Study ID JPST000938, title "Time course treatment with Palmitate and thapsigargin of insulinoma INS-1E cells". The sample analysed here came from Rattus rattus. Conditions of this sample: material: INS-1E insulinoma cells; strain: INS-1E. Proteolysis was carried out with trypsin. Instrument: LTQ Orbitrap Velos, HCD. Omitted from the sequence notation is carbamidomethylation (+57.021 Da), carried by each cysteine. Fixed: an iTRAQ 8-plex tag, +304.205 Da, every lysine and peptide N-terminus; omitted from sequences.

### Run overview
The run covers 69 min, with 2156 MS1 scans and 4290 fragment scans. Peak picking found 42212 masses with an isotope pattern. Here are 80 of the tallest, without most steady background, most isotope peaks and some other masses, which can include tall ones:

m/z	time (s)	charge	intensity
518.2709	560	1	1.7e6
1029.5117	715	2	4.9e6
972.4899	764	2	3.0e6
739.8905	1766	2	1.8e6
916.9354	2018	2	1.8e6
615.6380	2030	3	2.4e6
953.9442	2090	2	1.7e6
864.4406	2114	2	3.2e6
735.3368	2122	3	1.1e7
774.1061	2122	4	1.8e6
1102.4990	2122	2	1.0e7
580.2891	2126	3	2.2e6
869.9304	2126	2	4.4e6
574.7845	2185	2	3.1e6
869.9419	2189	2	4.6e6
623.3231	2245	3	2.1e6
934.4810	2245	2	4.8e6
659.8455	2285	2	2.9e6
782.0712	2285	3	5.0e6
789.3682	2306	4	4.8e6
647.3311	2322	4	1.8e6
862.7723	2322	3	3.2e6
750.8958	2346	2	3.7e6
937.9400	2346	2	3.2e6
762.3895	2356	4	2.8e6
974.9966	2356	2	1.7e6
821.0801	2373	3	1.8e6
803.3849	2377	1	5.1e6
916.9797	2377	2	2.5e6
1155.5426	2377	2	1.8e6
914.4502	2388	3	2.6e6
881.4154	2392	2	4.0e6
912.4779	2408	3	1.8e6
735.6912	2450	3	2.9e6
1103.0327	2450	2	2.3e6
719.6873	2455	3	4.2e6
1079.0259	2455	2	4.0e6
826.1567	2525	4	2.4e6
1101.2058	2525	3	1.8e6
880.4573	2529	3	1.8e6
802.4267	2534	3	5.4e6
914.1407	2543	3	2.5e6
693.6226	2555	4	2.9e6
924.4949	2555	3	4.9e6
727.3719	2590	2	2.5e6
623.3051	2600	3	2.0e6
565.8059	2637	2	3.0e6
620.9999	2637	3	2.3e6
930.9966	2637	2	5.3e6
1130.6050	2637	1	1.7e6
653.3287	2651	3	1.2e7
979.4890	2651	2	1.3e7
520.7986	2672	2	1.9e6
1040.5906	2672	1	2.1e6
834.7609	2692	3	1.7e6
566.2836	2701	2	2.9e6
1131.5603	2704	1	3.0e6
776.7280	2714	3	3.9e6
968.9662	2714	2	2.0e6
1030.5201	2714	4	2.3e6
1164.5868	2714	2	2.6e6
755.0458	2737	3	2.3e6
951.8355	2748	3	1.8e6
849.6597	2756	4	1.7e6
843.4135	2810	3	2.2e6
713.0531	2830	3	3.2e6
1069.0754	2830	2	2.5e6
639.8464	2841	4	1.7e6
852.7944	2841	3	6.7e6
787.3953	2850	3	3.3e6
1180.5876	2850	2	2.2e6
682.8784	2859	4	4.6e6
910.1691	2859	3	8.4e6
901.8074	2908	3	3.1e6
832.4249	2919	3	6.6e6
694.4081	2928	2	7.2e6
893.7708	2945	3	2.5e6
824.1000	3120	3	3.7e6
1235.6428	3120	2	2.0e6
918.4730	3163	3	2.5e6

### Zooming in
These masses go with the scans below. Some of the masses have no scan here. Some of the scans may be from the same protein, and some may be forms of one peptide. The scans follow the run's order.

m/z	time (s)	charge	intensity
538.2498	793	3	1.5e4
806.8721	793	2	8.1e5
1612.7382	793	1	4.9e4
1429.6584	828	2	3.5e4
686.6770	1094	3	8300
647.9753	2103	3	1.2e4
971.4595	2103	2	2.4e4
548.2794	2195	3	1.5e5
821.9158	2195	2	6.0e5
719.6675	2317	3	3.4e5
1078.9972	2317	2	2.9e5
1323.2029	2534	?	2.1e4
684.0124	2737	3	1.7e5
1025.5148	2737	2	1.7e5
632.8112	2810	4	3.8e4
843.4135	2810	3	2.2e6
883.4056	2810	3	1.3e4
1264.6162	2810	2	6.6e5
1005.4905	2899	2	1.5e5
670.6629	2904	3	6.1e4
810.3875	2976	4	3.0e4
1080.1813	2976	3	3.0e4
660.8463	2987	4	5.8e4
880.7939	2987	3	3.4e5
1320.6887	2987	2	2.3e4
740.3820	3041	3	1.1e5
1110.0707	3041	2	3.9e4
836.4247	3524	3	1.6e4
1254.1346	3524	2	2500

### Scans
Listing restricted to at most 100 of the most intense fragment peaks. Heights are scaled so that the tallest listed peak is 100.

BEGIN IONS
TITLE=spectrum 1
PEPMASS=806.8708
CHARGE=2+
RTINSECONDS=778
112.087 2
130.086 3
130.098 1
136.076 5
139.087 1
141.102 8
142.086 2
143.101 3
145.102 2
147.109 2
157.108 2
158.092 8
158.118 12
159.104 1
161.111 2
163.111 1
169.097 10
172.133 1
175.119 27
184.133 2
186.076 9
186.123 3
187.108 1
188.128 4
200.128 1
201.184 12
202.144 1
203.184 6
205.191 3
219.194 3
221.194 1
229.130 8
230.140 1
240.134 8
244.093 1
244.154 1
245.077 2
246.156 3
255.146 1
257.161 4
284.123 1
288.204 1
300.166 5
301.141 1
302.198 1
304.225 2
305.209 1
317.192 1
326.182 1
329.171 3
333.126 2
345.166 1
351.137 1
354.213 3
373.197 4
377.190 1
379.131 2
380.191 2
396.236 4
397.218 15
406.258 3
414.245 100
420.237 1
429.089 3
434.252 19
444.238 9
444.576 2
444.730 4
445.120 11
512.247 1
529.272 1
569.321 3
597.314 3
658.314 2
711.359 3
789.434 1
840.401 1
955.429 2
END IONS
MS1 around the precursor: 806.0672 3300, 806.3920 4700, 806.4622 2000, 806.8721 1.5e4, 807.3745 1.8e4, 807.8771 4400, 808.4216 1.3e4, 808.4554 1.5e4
Assignment: EYNEDEDPAAR
Estimated probability: 0.99
From: IK cytokine (Wdr55, A0A0H2UHX4, Rattus norvegicus)
Explained peaks: imm. R-NH3 (112.087); imm. Y (136.076); internal PA-CO (141.102); y1-H2O (157.108); y1-NH3 (158.092); internal PA (169.097); y1 (175.119); y2-NH3 (229.130); internal PAA (240.134); internal NE (244.093); internal ED (245.077); y2 (246.156); internal DPA (284.123); y3-NH3 (300.166); cleaved tag (305.209); y3 (317.192); y4-H2O (396.236); y4-NH3 (397.218); a1 (406.258); y4 (414.245); b1 (434.252); y5-NH3 (512.247); y5 (529.272); a2 (569.321); b2 (597.314); y6 (658.314); b3 (711.359); b4 (840.401); b5 (955.429)

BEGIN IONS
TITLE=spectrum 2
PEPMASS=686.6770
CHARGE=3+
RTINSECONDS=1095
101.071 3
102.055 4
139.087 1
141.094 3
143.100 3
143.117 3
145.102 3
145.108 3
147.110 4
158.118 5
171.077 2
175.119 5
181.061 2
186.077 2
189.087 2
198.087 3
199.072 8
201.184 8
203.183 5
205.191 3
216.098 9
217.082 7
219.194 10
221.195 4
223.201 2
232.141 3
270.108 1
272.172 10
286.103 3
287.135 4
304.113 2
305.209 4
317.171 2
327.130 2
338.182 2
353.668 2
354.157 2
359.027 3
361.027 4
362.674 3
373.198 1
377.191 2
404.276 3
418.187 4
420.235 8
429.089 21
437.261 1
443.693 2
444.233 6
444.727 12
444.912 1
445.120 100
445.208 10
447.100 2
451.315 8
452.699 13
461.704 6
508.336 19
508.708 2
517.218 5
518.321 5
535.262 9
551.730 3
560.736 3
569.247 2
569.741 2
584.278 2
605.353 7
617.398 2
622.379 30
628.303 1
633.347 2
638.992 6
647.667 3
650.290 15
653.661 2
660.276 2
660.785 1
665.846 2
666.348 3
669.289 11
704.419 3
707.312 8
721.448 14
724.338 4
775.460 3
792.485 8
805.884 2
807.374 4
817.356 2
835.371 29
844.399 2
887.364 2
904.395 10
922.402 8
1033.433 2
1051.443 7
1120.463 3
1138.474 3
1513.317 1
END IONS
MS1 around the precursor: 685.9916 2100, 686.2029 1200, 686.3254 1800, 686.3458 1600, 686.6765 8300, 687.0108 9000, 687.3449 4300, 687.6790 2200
Assignment: DDDGQSESQAVNGK
Estimated probability: 0.99
From: Chromogranin-A (Chga, P10354, Rattus norvegicus)
Explained peaks: imm. Q (101.071); imm. E (102.055); internal SES-H2O (286.103); internal SQA (287.135); internal SES (304.113); cleaved tag (305.209); b1 (420.235); y1 (451.315); y2 (508.336); b2 (535.262); y3-NH3 (605.353); y3 (622.379); b3 (650.290); y4-NH3 (704.419); b4 (707.312); y4 (721.448); y5-NH3 (775.460); y5 (792.485); a5 (807.374); b5-H2O (817.356); b5 (835.371); b6-H2O (904.395); b6 (922.402); b7-H2O (1033.433); b7 (1051.443); b8-H2O (1120.463); b8 (1138.474)

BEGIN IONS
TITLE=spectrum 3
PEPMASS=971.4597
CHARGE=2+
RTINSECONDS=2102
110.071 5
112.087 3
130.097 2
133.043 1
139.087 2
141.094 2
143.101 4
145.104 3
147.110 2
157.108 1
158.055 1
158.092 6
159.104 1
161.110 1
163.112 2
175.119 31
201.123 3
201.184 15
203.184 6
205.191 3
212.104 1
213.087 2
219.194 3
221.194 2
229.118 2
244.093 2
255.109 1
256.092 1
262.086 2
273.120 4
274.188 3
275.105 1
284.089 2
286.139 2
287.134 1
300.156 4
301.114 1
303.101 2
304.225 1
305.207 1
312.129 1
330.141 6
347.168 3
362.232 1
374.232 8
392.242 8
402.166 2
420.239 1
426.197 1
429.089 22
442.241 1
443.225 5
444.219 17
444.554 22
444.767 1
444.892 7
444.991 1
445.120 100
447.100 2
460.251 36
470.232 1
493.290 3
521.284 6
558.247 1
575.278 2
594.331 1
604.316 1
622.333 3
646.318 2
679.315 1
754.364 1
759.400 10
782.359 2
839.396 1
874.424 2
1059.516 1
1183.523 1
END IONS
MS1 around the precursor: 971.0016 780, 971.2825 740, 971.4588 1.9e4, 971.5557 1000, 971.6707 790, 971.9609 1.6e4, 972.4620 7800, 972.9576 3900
Assignment: SETCTGQDLADLGDR
Estimated probability: 0.99
From: SPARC/osteonectin, cwcv and kazal like domains proteoglycan 2 (Spock2, A0ABK0M3A9, Rattus norvegicus)
Explained peaks: imm. R-NH3 (112.087); imm. C(cam) (133.043); y1-H2O (157.108); y1-NH3 (158.092); y1 (175.119); y2-NH3 (273.120); internal DLG (286.139); internal TGQ (287.134); internal DLA (300.156); internal GQD (301.114); cleaved tag (305.207); y3-NH3 (330.141); y3 (347.168); b1 (392.242); internal TGQD (402.166); y4-H2O (442.241); y4-NH3 (443.225); y4 (460.251); a2 (493.290); b2 (521.284); y5-NH3 (558.247); y5 (575.278); a3 (594.331); b3-H2O (604.316); b3 (622.333); y6 (646.318); a4 (754.364); y7 (759.400); b4 (782.359); y8 (874.424); y10 (1059.516); b8 (1183.523)

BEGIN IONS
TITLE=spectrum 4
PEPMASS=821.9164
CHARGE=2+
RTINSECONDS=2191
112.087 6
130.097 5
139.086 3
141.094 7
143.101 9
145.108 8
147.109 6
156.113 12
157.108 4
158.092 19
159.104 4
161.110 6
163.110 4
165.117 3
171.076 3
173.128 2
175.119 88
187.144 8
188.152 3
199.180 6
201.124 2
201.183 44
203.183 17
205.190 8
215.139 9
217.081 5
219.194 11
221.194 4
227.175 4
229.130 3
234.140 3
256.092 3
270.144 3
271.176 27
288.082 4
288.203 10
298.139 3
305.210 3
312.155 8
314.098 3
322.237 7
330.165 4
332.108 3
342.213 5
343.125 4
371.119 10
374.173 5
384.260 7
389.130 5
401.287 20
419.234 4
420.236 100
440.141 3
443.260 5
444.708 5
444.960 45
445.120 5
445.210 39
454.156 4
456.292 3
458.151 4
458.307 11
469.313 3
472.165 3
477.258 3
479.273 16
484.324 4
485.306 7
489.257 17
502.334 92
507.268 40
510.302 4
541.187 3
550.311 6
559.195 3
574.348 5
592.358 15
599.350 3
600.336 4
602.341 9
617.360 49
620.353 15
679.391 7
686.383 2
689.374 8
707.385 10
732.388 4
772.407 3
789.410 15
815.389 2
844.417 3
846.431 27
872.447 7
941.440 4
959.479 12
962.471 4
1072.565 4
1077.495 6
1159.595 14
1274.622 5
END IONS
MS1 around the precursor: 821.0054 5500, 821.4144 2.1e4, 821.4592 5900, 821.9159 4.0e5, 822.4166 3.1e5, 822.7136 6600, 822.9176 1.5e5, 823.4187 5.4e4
Assignment: DSLSM(+15.99)GDDTLLR
Estimated probability: 0.99
From: Receptor-type tyrosine-protein phosphatase N2 (Ptprn2, Q63475, Rattus norvegicus)
Explained peaks: imm. R-NH3 (112.087); y1-H2O (157.108); y1-NH3 (158.092); internal SL-CO (173.128); y1 (175.119); internal TL-CO (187.144); internal LL-CO (199.180); internal SL (201.124); internal TL (215.139); internal DT (217.081); internal LL (227.175); y2-NH3 (271.176); internal GDD (288.082); y2 (288.203); cleaved tag (305.210); internal DTL-H2O (312.155); internal DDT-H2O (314.098); internal DTL (330.165); internal DDT (332.108); y3-NH3 (384.260); internal GDDT (389.130); y3 (401.287); b1 (420.236); a2 (479.273); y4-H2O (484.324); y4-NH3 (485.306); b2-H2O (489.257); y4 (502.334); b2 (507.268); a3 (592.358); y5-H2O (599.350); y5-NH3 (600.336); b3-H2O (602.341); y5 (617.360); b3 (620.353); a4 (679.391); b4-H2O (689.374); b4 (707.385); y6 (732.388); y7 (789.410); y8-CH4SO (872.447); y9-CH4SO (959.479); b7-CH4SO (962.471); y10-CH4SO (1072.565); b8-CH4SO (1077.495); y11-CH4SO (1159.595)

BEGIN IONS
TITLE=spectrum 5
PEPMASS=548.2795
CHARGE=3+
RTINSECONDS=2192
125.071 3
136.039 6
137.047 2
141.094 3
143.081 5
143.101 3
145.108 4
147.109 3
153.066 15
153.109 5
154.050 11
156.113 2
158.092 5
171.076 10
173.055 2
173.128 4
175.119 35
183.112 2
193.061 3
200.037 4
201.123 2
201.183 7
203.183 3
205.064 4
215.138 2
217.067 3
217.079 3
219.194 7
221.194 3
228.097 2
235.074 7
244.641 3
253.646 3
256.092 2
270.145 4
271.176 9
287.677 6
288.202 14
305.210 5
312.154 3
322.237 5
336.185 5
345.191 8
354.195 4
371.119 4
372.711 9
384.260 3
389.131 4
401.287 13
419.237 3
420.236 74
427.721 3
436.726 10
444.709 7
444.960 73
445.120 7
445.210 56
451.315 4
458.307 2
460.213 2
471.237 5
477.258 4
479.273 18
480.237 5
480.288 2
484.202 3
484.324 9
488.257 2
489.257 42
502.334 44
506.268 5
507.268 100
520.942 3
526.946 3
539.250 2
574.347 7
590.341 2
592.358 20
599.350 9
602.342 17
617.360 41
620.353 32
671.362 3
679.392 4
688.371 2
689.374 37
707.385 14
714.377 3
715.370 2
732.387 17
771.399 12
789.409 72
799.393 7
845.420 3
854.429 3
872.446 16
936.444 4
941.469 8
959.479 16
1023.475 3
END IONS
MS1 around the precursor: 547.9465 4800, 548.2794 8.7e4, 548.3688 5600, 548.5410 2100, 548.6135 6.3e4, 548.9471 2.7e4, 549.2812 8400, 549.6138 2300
Same neutral mass as scan 4, at another charge and at about the same time. Recurring here: that scan's b4, y1, y2, y3, y4, y5, y6 and y7.
Assignment: DSLSM(+15.99)GDDTLLR
Estimated probability: 0.99
From: Receptor-type tyrosine-protein phosphatase N2 (Ptprn2, Q63475, Rattus norvegicus)
Explained peaks: y1-NH3 (158.092); internal GD (173.055); internal SL-CO (173.128); y1 (175.119); internal SL-H2O (183.112); internal SL (201.123); internal M(+15.99)G (205.064); internal TL (215.138); internal SM(+15.99)-H2O (217.067); internal DT (217.079); internal SM(+15.99) (235.074); y2-NH3 (271.176); y2 (288.202); cleaved tag (305.210); y3-NH3 (384.260); internal GDDT (389.131); y3 (401.287); b1 (420.236); y8-NH3++ (460.213); a2 (479.273); y4-H2O (484.324); b2-H2O (489.257); y4 (502.334); b2 (507.268); p-CH4SO+++ (526.946); a3 (592.358); y5-H2O (599.350); b3-H2O (602.342); y5 (617.360); b3 (620.353); a4 (679.392); b4-H2O (689.374); b4 (707.385); y6-H2O (714.377); y6-H2O isotope (715.370); y6 (732.387); y7-H2O (771.399); y7 (789.409); b5 (854.429); y8-CH4SO (872.446); y8 (936.444); y9-CH4SO (959.479); y9 (1023.475)

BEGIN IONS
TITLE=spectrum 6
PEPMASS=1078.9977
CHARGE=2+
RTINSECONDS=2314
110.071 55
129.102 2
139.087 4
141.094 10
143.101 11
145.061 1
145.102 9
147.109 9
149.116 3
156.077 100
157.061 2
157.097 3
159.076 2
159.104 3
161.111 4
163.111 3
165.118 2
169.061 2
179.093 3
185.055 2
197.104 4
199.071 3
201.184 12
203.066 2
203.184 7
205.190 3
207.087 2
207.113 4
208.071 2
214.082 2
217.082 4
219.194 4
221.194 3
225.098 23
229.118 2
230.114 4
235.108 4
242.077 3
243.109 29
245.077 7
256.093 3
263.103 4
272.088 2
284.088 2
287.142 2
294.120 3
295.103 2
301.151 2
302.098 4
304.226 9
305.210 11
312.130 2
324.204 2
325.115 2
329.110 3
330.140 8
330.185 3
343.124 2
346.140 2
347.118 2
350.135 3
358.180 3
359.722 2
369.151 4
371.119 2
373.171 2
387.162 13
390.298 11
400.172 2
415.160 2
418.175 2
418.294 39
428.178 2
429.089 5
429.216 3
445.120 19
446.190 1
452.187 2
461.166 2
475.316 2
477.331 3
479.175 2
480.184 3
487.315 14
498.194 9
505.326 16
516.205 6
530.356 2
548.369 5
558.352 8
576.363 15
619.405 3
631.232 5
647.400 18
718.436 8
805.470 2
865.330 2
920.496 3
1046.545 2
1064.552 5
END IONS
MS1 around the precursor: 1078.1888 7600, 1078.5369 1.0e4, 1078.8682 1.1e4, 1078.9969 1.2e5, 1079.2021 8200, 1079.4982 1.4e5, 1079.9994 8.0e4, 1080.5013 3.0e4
Assignment: ISAAASDSGVESFDEGSSH
Estimated probability: 0.99
From: Epidermal growth factor receptor kinase substrate 8 (Eps8, F1M3L7, Rattus norvegicus)
Explained peaks: imm. H (110.071); internal GV-CO (129.102); internal SG (145.061); y1 (156.077); internal GV (157.097); internal SA (159.076); internal SD-H2O (185.055); internal ES-H2O (199.071); internal SD (203.066); internal SF-CO (207.113); internal ES (217.082); y2-H2O (225.098); internal VE (229.118); internal SAA (230.114); internal SF (235.108); y2 (243.109); internal DE (245.077); internal FD (263.103); internal DEG-H2O (284.088); internal SAAA (301.151); internal DEG (302.098); cleaved tag (305.210); y3-H2O (312.130); y3 (330.140); internal SDSG (347.118); internal SFD (350.135); y4-H2O (369.151); internal SGVE (373.171); y4 (387.162); a1 (390.298); b1 (418.294); a2 (477.331); internal ESFD (479.175); b2-H2O (487.315); y5-H2O (498.194); b2 (505.326); y5 (516.205); a3 (548.369); b3-H2O (558.352); b3 (576.363); a4 (619.405); y6 (631.232); b4 (647.400); b5 (718.436); b6 (805.470); y8 (865.330); b7 (920.496); b9-H2O (1046.545); b9 (1064.552)

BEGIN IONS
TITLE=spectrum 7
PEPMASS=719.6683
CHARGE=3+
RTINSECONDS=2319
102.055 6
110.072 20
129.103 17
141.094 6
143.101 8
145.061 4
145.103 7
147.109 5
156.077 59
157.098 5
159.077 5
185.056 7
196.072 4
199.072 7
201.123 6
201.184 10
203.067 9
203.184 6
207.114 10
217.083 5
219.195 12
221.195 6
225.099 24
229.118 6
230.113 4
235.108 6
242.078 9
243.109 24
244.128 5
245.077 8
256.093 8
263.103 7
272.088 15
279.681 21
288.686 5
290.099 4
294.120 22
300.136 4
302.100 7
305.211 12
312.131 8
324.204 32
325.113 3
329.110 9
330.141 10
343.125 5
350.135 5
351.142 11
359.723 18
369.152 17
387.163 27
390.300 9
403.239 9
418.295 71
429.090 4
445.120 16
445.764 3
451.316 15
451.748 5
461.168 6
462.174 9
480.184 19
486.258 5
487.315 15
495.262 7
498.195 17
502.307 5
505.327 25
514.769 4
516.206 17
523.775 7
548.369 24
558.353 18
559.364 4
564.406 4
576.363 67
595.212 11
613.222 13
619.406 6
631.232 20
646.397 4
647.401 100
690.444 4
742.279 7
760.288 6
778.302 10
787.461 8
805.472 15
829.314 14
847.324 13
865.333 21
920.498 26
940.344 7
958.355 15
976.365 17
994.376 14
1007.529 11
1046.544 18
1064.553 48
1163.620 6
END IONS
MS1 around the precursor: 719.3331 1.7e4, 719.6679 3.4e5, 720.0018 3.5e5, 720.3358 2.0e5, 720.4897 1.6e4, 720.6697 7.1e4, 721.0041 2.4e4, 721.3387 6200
Same neutral mass as scan 6, in a different charge state and at about the same time. The peaks in common include scan 6's b9, y1, y2, y3, y4, y5, y6 and y8.
Assignment: ISAAASDSGVESFDEGSSH
Estimated probability: 0.99
From: Epidermal growth factor receptor kinase substrate 8 (Eps8, F1M3L7, Rattus norvegicus)
Explained peaks: imm. E (102.055); imm. H (110.072); internal GV-CO (129.103); internal SG (145.061); y1 (156.077); internal GV (157.098); internal SA (159.077); internal SD-H2O (185.056); internal ES-H2O (199.072); internal VE-CO (201.123); internal SD (203.067); internal SF-CO (207.114); internal ES (217.083); y2-H2O (225.099); internal VE (229.118); internal SAA (230.113); internal SF (235.108); y2 (243.109); internal SGV (244.128); internal DE (245.077); internal FD (263.103); internal SDS-H2O (272.088); internal SDS (290.099); internal DEG (302.100); cleaved tag (305.211); y3-H2O (312.131); y3 (330.141); internal SFD (350.135); y4-H2O (369.152); y4 (387.163); a1 (390.300); b1 (418.295); b2-H2O (487.315); y5-H2O (498.195); b2 (505.327); y5 (516.206); a3 (548.369); b3-H2O (558.353); b3-H2O isotope (559.364); b3 (576.363); y6-H2O (613.222); a4 (619.406); y6 (631.232); b4 (647.401); y7-H2O (760.288); y7 (778.302); b6-H2O (787.461); b6 (805.472); y8-H2O (847.324); y8 (865.333); b7 (920.498); y9-H2O (976.365); y9 (994.376); b8 (1007.529); b9-H2O (1046.544); b9 (1064.553); b10 (1163.620)

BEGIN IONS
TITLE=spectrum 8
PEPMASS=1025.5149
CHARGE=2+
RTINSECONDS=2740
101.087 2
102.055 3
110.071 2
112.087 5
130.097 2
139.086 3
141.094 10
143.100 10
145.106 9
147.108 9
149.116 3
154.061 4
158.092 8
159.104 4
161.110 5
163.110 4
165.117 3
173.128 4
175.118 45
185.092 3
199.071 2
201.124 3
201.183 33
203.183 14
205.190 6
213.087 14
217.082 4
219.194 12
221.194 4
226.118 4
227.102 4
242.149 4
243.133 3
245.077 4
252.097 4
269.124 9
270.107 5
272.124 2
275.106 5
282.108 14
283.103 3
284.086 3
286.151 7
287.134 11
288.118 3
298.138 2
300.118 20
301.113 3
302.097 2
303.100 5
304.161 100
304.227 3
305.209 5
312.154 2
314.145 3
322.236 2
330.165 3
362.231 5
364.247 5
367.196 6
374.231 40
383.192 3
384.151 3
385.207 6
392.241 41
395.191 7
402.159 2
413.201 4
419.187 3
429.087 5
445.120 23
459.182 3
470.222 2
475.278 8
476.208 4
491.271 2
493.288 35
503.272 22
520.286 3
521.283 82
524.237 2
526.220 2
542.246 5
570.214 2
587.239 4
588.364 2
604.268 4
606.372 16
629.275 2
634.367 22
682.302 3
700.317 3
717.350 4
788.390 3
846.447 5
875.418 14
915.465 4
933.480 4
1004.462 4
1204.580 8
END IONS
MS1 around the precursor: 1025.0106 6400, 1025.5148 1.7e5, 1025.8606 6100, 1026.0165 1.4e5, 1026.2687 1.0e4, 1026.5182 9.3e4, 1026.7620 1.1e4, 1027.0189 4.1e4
Assignment: SELPDSIESALQGDER
Estimated probability: 0.99
From: E3 ubiquitin-protein ligase (Hectd1, D3ZLS5, Rattus norvegicus)
Explained peaks: imm. E (102.055); imm. R-NH3 (112.087); y1-NH3 (158.092); internal SI-CO (173.128); y1 (175.118); internal PD-CO (185.092); internal ES-H2O (199.071); internal SI (201.124); internal PD (213.087); internal ES (217.082); internal LQ (242.149); internal EL (243.133); internal DE (245.077); internal ESA-H2O (270.107); internal PDS-H2O (282.108); internal GDE-H2O (284.086); y2-H2O (286.151); y2-NH3 (287.134); internal ESA (288.118); internal PDS (300.118); internal QGD (301.113); internal GDE (302.097); y2 (304.161); cleaved tag (305.209); internal SIE-H2O (312.154); internal SIE (330.165); a1 (364.247); b1 (392.241); y3-NH3 (402.159); internal LPDS (413.201); y3 (419.187); y4-NH3 (459.182); y4 (476.208); a2 (493.288); b2-H2O (503.272); b2 (521.283); internal PDSIE (542.246); y5-NH3 (587.239); y5 (604.268); a3 (606.372); internal PDSIES (629.275); b3 (634.367); y6-NH3 (700.317); y6 (717.350); y7 (788.390); b5 (846.447); y8 (875.418); b6-H2O (915.465); b6 (933.480); y9 (1004.462); y11 (1204.580)

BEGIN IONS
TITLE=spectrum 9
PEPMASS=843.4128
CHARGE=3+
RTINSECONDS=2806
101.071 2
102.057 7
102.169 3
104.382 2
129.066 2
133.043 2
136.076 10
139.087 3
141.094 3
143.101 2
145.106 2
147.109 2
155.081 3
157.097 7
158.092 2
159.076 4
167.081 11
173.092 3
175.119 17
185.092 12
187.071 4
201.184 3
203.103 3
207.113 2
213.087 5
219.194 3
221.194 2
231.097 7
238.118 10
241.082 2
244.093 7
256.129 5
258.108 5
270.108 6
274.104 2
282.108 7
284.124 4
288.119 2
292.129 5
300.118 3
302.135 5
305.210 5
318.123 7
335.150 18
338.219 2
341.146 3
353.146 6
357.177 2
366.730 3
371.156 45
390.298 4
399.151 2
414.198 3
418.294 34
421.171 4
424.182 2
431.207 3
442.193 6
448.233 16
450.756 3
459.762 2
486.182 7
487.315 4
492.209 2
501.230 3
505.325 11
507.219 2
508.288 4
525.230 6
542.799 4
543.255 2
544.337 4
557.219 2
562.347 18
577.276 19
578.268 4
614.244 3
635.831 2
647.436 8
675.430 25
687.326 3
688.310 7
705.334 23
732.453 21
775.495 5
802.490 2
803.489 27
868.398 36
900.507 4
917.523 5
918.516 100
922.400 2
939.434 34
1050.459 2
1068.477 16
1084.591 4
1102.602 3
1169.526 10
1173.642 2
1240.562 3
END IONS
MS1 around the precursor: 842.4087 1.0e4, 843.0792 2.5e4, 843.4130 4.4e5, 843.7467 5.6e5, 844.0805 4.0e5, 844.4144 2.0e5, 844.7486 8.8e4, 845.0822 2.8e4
Assignment: LSGLGADPSADATEAYQELCR
Estimated probability: 0.99
From: Receptor-type tyrosine-protein phosphatase N2 (Ptprn2, Q63475, Rattus norvegicus)
Explained peaks: imm. Q (101.071); imm. E (102.057); internal GA (129.066); imm. C(cam) (133.043); imm. Y (136.076); internal AT-H2O (155.081); internal PS-CO (157.097); y1-NH3 (158.092); internal SA (159.076); internal PS-H2O (167.081); internal AT (173.092); y1 (175.119); internal PS (185.092); internal AD (187.071); internal TE-CO (203.103); internal DP (213.087); internal TE (231.097); internal PSA-H2O (238.118); internal GAD (244.093); internal PSA (256.129); internal QE (258.108); internal DAT-H2O (270.108); internal SAD (274.104); internal DPS-H2O (282.108); internal ADP (284.124); internal DAT (288.119); internal YQ (292.129); internal DPS (300.118); internal ATE (302.135); cleaved tag (305.210); y2-NH3 (318.123); y2 (335.150); internal GADP (341.146); internal LGAD (357.177); internal ADPS (371.156); a1 (390.298); b1 (418.294); internal YQE (421.171); y3-NH3 (431.207); internal PSADA (442.193); y3 (448.233); b2-H2O (487.315); internal EAYQ (492.209); b2 (505.325); b3-H2O (544.337); b3 (562.347); y4 (577.276); a4 (647.436); b4 (675.430); y5-H2O (687.326); y5-NH3 (688.310); y5 (705.334); b5 (732.453); a6 (775.495); b6 (803.489); y6 (868.398); b7-H2O (900.507); b7 (918.516); y7-NH3 (922.400); y7 (939.434); y8-H2O (1050.459); y8 (1068.477); b9-H2O (1084.591); b9 (1102.602); y9 (1169.526); b10 (1173.642); y10 (1240.562)

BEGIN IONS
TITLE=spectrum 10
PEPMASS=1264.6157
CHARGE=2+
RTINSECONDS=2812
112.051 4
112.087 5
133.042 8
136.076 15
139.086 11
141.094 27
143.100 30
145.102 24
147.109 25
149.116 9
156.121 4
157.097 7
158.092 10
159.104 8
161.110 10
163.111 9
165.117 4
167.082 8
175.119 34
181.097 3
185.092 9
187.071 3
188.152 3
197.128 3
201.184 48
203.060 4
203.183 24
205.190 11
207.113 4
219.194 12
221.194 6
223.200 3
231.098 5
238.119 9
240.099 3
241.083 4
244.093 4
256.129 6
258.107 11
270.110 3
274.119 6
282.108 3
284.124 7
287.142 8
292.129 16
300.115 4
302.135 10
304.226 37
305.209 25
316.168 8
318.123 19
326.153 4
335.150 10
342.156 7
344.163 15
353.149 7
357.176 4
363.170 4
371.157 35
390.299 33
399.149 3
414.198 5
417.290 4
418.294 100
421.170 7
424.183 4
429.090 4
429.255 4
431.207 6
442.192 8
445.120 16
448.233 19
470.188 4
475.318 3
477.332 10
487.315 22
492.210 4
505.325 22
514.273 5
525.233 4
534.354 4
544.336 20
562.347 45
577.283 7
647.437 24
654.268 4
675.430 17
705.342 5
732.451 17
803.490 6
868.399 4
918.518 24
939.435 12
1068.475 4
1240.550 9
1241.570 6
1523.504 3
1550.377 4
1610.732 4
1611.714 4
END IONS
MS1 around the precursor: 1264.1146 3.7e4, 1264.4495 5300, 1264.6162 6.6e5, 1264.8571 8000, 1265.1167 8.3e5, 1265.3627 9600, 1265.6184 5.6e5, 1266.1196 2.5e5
Same neutral mass as scan 9, in a different charge state and at about the same time. Shared peaks include that scan's y2, y3, y4, y5, y6, y7, y8 and y10.
Assignment: LSGLGADPSADATEAYQELCR
Estimated probability: 0.99
From: Receptor-type tyrosine-protein phosphatase N2 (Ptprn2, Q63475, Rattus norvegicus)
Explained peaks: imm. R-NH3 (112.087); imm. C(cam) (133.042); imm. Y (136.076); internal PS-CO (157.097); y1-NH3 (158.092); internal PS-H2O (167.082); y1 (175.119); internal PS (185.092); internal AD (187.071); internal TE (231.098); internal PSA-H2O (238.119); internal QE-H2O (240.099); internal GAD (244.093); internal PSA (256.129); internal QE (258.107); internal LC (274.119); internal DPS-H2O (282.108); internal ADP (284.124); internal YQ (292.129); internal DPS (300.115); internal ATE (302.135); cleaved tag (305.209); y2-NH3 (318.123); y2 (335.150); internal LGAD (357.176); internal AYQ (363.170); internal ADPS (371.157); a1 (390.299); b1 (418.294); internal YQE (421.170); y3-NH3 (431.207); internal PSADA (442.192); y3 (448.233); a2 (477.332); b2-H2O (487.315); internal EAYQ (492.210); b2 (505.325); a3 (534.354); b3-H2O (544.336); b3 (562.347); y4 (577.283); a4 (647.437); b4 (675.430); y5 (705.342); b5 (732.451); b6 (803.490); y6 (868.399); b7 (918.518); y7 (939.435); y8 (1068.475); y10 (1240.550); y10 isotope (1241.570); y14 (1610.732); y14 isotope (1611.714)

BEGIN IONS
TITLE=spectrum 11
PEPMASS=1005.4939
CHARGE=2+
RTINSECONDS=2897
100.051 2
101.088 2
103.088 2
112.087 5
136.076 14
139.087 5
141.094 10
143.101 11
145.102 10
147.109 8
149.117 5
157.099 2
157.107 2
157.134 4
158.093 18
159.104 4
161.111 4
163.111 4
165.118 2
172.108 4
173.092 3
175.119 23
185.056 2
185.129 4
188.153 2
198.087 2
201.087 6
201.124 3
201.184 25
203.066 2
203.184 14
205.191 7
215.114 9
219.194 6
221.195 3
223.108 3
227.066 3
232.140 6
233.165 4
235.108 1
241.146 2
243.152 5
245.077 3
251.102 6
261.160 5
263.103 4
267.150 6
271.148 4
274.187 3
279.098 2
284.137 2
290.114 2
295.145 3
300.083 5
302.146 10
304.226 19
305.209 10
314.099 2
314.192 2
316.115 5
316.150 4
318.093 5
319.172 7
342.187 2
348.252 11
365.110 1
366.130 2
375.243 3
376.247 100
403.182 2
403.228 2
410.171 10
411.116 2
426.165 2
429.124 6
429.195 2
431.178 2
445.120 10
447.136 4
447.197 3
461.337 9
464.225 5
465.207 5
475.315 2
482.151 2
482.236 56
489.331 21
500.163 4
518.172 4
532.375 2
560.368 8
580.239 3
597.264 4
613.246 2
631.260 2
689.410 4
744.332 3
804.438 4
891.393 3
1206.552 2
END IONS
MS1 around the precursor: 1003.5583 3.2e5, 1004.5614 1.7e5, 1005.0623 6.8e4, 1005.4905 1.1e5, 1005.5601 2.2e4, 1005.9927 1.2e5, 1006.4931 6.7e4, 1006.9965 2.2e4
Assignment: ALAEDSDIFFDYSGR
Estimated probability: 0.99
From: Cytoplasmic dynein 1 intermediate chain 1 (Dync1i1, Q63100, Rattus norvegicus)
Explained peaks: imm. R-NH3 (112.087); imm. Y (136.076); y1-H2O (157.107); internal LA-CO (157.134); y1-NH3 (158.093); internal AE-CO (173.092); y1 (175.119); internal DS-H2O (185.056); internal LA (185.129); internal AE (201.087); internal DS (203.066); y2-NH3 (215.114); internal YS-CO (223.108); internal ED-H2O (227.066); y2 (232.140); internal IF-CO (233.165); internal FD-CO (235.108); internal ED (245.077); internal YS (251.102); internal IF (261.160); internal FD (263.103); internal FF-CO (267.150); internal DY (279.098); internal FF (295.145); internal DSD-H2O (300.083); y3-NH3 (302.146); cleaved tag (305.209); internal AED (316.115); internal SDI (316.150); internal DSD (318.093); y3 (319.172); a1 (348.252); internal DYS (366.130); b1 (376.247); internal FFD (410.171); internal FDY (426.165); internal LAED (429.195); internal DSDI (431.178); internal EDSD (447.136); a2 (461.337); y4-H2O (464.225); y4-NH3 (465.207); y4 (482.236); b2 (489.331); a3 (532.375); b3 (560.368); y5-NH3 (580.239); y5 (597.264); b4 (689.410); y6 (744.332); b5 (804.438); y7 (891.393); y10 (1206.552)

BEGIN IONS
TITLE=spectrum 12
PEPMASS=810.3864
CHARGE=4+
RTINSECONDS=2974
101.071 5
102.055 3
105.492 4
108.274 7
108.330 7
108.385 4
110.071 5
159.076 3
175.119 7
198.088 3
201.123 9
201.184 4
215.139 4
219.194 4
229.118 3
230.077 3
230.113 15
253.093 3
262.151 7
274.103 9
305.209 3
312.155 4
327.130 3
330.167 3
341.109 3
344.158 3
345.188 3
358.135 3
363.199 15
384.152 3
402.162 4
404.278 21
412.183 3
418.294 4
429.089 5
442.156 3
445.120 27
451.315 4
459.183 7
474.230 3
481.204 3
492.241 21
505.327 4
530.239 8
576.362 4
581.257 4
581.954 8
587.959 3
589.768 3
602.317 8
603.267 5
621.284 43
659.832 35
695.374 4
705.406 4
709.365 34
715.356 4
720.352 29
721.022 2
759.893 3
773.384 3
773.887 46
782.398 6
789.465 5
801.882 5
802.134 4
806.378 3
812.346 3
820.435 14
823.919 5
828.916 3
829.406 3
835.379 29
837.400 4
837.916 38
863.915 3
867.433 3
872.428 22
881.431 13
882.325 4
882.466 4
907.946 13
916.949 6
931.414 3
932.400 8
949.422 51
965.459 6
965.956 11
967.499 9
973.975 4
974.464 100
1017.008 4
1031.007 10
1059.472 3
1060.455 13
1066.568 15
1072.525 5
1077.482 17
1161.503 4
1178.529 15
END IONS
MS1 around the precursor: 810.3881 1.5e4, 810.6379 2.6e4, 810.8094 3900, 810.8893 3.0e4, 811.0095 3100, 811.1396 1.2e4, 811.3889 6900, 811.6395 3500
Assignment: VTAEDFVHDVEQSADITQNDVEETSR
Estimated probability: 0.99
From: Zinc finger protein 462 (Zfp462, A0ABK0LIX2, Rattus norvegicus)
Explained peaks: imm. Q (101.071); imm. E (102.055); imm. H (110.071); internal SA (159.076); y1 (175.119); internal VE-CO (201.123); internal IT (215.139); internal VE (229.118); internal ND (230.077); internal TQ (230.113); internal HD (253.093); y2 (262.151); internal SAD (274.103); cleaved tag (305.209); internal DIT-H2O (312.155); internal DIT (330.167); internal TQN (344.158); y3-H2O (345.188); internal QND (358.135); y3 (363.199); internal QSAD (402.162); b1 (404.278); internal TQND (459.183); y4-H2O (474.230); internal HDVE (481.204); y4 (492.241); b2 (505.327); y9-H2O++ (530.239); b3 (576.362); y10-NH3++ (581.257); y10++ (589.768); b8++ (602.317); y5-H2O (603.267); y5 (621.284); b9++ (659.832); b4 (705.406); b10++ (709.365); y6 (720.352); b11++ (773.887); b5 (820.435); b12-H2O++ (828.916); b12-NH3++ (829.406); y7 (835.379); b12++ (837.916); b13-H2O++ (872.428); b13++ (881.431); b14-H2O++ (907.946); b14++ (916.949); y8-H2O (931.414); y8-NH3 (932.400); y8 (949.422); b15-H2O++ (965.459); b15-NH3++ (965.956); b6 (967.499); b15++ (974.464); b16++ (1031.007); y9-H2O (1059.472); y9-NH3 (1060.455); b7 (1066.568); b17-H2O++ (1072.525); y9 (1077.482); y10-NH3 (1161.503); y10 (1178.529)

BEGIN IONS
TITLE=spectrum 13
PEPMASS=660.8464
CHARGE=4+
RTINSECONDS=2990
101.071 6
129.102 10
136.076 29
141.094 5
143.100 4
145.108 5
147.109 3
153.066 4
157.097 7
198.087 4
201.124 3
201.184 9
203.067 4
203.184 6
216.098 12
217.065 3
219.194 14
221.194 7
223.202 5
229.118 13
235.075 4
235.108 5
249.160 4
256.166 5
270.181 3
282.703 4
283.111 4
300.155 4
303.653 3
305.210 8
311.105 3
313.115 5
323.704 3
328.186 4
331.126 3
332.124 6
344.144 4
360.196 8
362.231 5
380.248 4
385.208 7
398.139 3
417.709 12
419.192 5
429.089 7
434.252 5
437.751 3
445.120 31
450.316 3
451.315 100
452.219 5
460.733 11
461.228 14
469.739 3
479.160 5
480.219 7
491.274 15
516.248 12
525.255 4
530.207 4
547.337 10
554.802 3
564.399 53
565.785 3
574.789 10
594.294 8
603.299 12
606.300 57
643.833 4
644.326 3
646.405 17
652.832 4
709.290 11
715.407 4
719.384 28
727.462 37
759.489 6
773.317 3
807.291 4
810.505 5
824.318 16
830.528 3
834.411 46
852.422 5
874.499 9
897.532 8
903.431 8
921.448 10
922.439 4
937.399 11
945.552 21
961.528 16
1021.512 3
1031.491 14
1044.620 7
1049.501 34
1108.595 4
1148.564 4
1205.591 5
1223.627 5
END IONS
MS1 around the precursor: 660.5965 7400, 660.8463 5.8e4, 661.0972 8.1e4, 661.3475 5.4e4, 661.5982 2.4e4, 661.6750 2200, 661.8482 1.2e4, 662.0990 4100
Assignment: GEDLDSQVGVIDFSM(+15.99)YLK
Estimated probability: 0.99
From: Protein RUFY3 (Rufy3, Q5FVJ0, Rattus norvegicus)
Explained peaks: imm. Q (101.071); internal VG-CO (129.102); imm. Y (136.076); internal VG (157.097); internal SQ-H2O (198.087); internal DL-CO (201.124); internal DS (203.067); internal SQ (216.098); internal SM(+15.99)-H2O (217.065); internal DL (229.118); internal SM(+15.99) (235.075); internal FS (235.108); internal VGV (256.166); internal GVI (270.181); y2++ (282.703); internal M(+15.99)Y-CO (283.111); cleaved tag (305.210); internal M(+15.99)Y (311.105); internal DSQ-H2O (313.115); internal VID (328.186); internal DSQ (331.126); internal DLD (344.144); b1 (362.231); internal GVID (385.208); internal SM(+15.99)Y (398.139); y4++ (437.751); y1 (451.315); b2 (491.274); y6++ (554.802); y2 (564.399); b3 (606.300); b4 (719.384); y3 (727.462); y4-CH4SO (810.505); b5 (834.411); y4 (874.499); y5-CH4SO (897.532); b6-H2O (903.431); b6 (921.448); b6 isotope (922.439); y5 (961.528); a7 (1021.512); b7-H2O (1031.491); b7 (1049.501); y6 (1108.595); b8 (1148.564); b9 (1205.591); y7 (1223.627)

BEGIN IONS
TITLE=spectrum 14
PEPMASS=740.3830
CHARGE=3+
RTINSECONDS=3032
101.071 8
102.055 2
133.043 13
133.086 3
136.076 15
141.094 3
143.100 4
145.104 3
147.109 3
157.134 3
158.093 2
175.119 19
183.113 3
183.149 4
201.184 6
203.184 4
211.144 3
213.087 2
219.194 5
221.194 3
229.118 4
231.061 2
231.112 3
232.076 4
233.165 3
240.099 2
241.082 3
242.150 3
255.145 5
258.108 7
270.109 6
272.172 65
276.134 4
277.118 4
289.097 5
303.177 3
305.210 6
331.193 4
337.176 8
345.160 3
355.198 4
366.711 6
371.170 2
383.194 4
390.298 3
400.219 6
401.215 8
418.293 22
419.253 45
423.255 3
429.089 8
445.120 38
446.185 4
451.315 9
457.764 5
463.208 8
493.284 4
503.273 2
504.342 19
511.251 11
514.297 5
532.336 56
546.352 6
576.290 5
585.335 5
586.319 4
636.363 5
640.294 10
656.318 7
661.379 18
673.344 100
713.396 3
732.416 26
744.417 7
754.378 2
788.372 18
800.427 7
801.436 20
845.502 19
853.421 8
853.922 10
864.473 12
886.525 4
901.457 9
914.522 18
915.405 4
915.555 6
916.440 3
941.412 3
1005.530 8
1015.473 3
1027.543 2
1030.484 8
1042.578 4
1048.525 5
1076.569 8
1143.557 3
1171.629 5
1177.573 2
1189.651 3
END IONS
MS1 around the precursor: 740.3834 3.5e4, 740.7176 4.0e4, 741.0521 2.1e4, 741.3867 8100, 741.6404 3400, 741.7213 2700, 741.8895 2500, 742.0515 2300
Assignment: IQDALCALDDSQALEPR
Estimated probability: 0.99
From: Sorting nexin 19 (Snx19, D3ZXB9, Rattus norvegicus)
Explained peaks: imm. Q (101.071); imm. E (102.055); imm. C(cam) (133.043); y1-NH3 (158.093); y1 (175.119); y2-NH3 (255.145); y2 (272.172); cleaved tag (305.210); internal ALC (345.160); a1 (390.298); internal SQAL (400.219); y3 (401.215); b1 (418.293); y4 (514.297); b2 (546.352); y5 (585.335); b3 (661.379); y6 (713.396); b4 (732.416); y7 (800.427); b5 (845.502); b6 (1005.530); y9 (1030.484); b7 (1076.569); y10 (1143.557); b8-H2O (1171.629); b8 (1189.651)

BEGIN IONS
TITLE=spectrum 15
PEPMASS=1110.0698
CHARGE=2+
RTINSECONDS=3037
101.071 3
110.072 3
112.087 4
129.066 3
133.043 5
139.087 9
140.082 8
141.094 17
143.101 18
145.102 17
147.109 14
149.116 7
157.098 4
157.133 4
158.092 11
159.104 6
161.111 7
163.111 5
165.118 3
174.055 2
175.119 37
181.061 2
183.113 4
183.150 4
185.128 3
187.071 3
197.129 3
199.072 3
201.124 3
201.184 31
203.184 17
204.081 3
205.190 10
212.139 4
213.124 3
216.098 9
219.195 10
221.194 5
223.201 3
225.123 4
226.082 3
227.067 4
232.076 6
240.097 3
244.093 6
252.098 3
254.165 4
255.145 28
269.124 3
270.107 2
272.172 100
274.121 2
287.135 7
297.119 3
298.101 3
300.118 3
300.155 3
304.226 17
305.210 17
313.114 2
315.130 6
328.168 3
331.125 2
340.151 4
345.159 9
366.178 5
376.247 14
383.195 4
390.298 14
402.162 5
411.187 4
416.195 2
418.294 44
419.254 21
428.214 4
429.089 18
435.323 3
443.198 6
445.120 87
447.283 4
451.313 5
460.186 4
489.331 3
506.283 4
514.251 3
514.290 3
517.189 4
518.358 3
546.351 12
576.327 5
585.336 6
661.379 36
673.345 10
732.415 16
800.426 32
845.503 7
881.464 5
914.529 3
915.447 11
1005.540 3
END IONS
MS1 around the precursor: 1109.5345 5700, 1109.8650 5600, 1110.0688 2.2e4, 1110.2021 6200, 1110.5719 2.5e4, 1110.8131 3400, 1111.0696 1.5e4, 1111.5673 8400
The same neutral mass as scan 14, at another charge and at about the same time. Recurring here: that scan's b4, b5, b6, y1, y2, y4, y5 and y7.
Assignment: IQDALCALDDSQALEPR
Estimated probability: 0.99
From: Sorting nexin 19 (Snx19, D3ZXB9, Rattus norvegicus)
Explained peaks: imm. Q (101.071); imm. R-NH3 (112.087); imm. C(cam) (133.043); y1-NH3 (158.092); y1 (175.119); y2-H2O (254.165); y2-NH3 (255.145); internal SQA-H2O (269.124); y2 (272.172); internal SQA (287.135); internal DAL (300.155); cleaved tag (305.210); internal DSQ-H2O (313.114); internal QDA (315.130); internal DSQ (331.125); internal ALC (345.159); y3-H2O (383.195); a1 (390.298); internal DSQA (402.162); internal ALCA (416.195); b1 (418.294); internal QDAL (428.214); internal DALC (460.186); y4 (514.290); a2 (518.358); b2 (546.351); y5 (585.336); b3 (661.379); b4 (732.415); y7 (800.426); b5 (845.503); y8 (915.447); b6 (1005.540)

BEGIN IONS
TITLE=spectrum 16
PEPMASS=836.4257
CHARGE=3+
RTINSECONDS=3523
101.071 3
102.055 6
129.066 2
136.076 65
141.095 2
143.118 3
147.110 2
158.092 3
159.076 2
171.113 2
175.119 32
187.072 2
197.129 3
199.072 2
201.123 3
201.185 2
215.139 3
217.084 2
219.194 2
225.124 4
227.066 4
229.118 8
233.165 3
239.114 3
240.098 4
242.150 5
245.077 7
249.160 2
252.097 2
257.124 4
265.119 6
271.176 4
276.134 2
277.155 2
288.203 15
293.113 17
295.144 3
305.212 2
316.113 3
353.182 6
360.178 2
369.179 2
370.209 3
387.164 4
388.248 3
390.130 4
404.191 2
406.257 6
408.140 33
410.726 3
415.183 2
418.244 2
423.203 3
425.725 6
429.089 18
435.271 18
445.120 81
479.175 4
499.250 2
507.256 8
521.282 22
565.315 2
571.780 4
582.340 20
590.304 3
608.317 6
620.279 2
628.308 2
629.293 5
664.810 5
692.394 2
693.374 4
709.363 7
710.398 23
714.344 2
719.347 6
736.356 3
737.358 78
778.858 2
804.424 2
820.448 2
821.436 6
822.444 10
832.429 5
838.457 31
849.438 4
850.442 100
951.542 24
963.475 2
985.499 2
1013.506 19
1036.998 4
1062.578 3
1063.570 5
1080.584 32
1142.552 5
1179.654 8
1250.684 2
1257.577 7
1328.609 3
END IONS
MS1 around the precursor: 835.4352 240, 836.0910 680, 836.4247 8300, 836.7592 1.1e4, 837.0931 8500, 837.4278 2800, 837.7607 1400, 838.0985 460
Assignment: TDSEIYEDAVELQQFFIR
Estimated probability: 0.99
From: Protein polybromo-1 (rCG_42310, A6KG07, Rattus norvegicus)
Explained peaks: imm. Q (101.071); imm. E (102.055); imm. Y (136.076); internal AV-CO (143.118); y1-NH3 (158.092); internal DA-CO (159.076); internal AV (171.113); y1 (175.119); internal DA (187.072); internal SE-H2O (199.072); internal VE-CO (201.123); internal SE (217.084); internal ED-H2O (227.066); internal VE (229.118); internal LQ (242.150); internal ED (245.077); internal IY-CO (249.160); internal QQ (257.124); internal YE-CO (265.119); y2-NH3 (271.176); internal QF (276.134); internal IY (277.155); y2 (288.203); internal YE (293.113); internal FF (295.144); cleaved tag (305.212); internal EDA (316.113); internal LQQ (370.209); internal YED-H2O (390.130); internal QQF (404.191); b1 (406.257); internal YED (408.140); internal EDAV (415.183); y3-NH3 (418.244); internal QFF (423.203); y3 (435.271); internal YEDA (479.175); internal ELQQ (499.250); b2 (521.282); y4-NH3 (565.315); y4 (582.340); b3-H2O (590.304); b3 (608.317); y5-NH3 (693.374); a4 (709.363); y5 (710.398); b4-H2O (719.347); b4 (737.358); y6-NH3 (821.436); a5 (822.444); b5-H2O (832.429); y6 (838.457); b5 (850.442); y7 (951.542); b6 (1013.506); y8-H2O (1062.578); y8 (1080.584); b7 (1142.552); y9 (1179.654); y10 (1250.684); b8 (1257.577); b9 (1328.609)

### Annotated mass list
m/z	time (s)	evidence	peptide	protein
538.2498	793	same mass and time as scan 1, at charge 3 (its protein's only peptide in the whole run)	EYNEDEDPAAR	Wdr55 (rests on one peptide)
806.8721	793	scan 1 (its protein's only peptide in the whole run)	EYNEDEDPAAR	Wdr55 (rests on one peptide)
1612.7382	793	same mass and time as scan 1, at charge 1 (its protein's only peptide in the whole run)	EYNEDEDPAAR	Wdr55 (rests on one peptide)
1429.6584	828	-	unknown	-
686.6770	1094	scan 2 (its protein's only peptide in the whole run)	DDDGQSESQAVNGK	Chga (rests on one peptide)
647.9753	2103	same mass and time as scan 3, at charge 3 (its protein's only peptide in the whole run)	SETCTGQDLADLGDR	Spock2 (rests on one peptide)
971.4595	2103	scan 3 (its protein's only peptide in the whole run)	SETCTGQDLADLGDR	Spock2 (rests on one peptide)
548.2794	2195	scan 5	DSLSM(+15.99)GDDTLLR	Ptprn2
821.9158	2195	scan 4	DSLSM(+15.99)GDDTLLR	Ptprn2
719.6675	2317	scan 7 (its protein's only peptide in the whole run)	ISAAASDSGVESFDEGSSH	Eps8 (rests on one peptide)
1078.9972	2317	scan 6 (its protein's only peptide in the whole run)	ISAAASDSGVESFDEGSSH	Eps8 (rests on one peptide)
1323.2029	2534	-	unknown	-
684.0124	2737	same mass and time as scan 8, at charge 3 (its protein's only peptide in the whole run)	SELPDSIESALQGDER	Hectd1 (rests on one peptide)
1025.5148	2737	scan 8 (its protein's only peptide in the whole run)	SELPDSIESALQGDER	Hectd1 (rests on one peptide)
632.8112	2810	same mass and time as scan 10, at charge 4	LSGLGADPSADATEAYQELCR	Ptprn2
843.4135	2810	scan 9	LSGLGADPSADATEAYQELCR	Ptprn2
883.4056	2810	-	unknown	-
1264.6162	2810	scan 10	LSGLGADPSADATEAYQELCR	Ptprn2
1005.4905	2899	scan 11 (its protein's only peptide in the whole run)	ALAEDSDIFFDYSGR	Dync1i1 (rests on one peptide)
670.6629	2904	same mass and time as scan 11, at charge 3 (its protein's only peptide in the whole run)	ALAEDSDIFFDYSGR	Dync1i1 (rests on one peptide)
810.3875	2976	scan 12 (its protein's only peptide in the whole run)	VTAEDFVHDVEQSADITQNDVEETSR	Zfp462 (rests on one peptide)
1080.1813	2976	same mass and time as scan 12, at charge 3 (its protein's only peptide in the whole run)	VTAEDFVHDVEQSADITQNDVEETSR	Zfp462 (rests on one peptide)
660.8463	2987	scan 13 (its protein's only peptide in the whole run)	GEDLDSQVGVIDFSM(+15.99)YLK	Rufy3 (rests on one peptide)
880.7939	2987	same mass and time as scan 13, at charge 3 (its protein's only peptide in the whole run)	GEDLDSQVGVIDFSM(+15.99)YLK	Rufy3 (rests on one peptide)
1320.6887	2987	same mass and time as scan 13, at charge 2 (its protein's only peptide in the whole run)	GEDLDSQVGVIDFSM(+15.99)YLK	Rufy3 (rests on one peptide)
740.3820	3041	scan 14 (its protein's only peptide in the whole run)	IQDALCALDDSQALEPR	Snx19 (rests on one peptide)
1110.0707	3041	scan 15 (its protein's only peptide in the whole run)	IQDALCALDDSQALEPR	Snx19 (rests on one peptide)
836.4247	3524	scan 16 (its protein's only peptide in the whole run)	TDSEIYEDAVELQQFFIR	Protein polybromo-1 (A6KG07) (rests on one peptide)
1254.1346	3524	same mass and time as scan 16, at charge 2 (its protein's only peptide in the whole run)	TDSEIYEDAVELQQFFIR	Protein polybromo-1 (A6KG07) (rests on one peptide)

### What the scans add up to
- Scans 4, 5, 9 and 10: 2 peptides of Receptor-type tyrosine-protein phosphatase N2 (Ptprn2, Q63475, Rattus norvegicus). These scans cover residues 290-301 and 640-660 of its 1004 residues.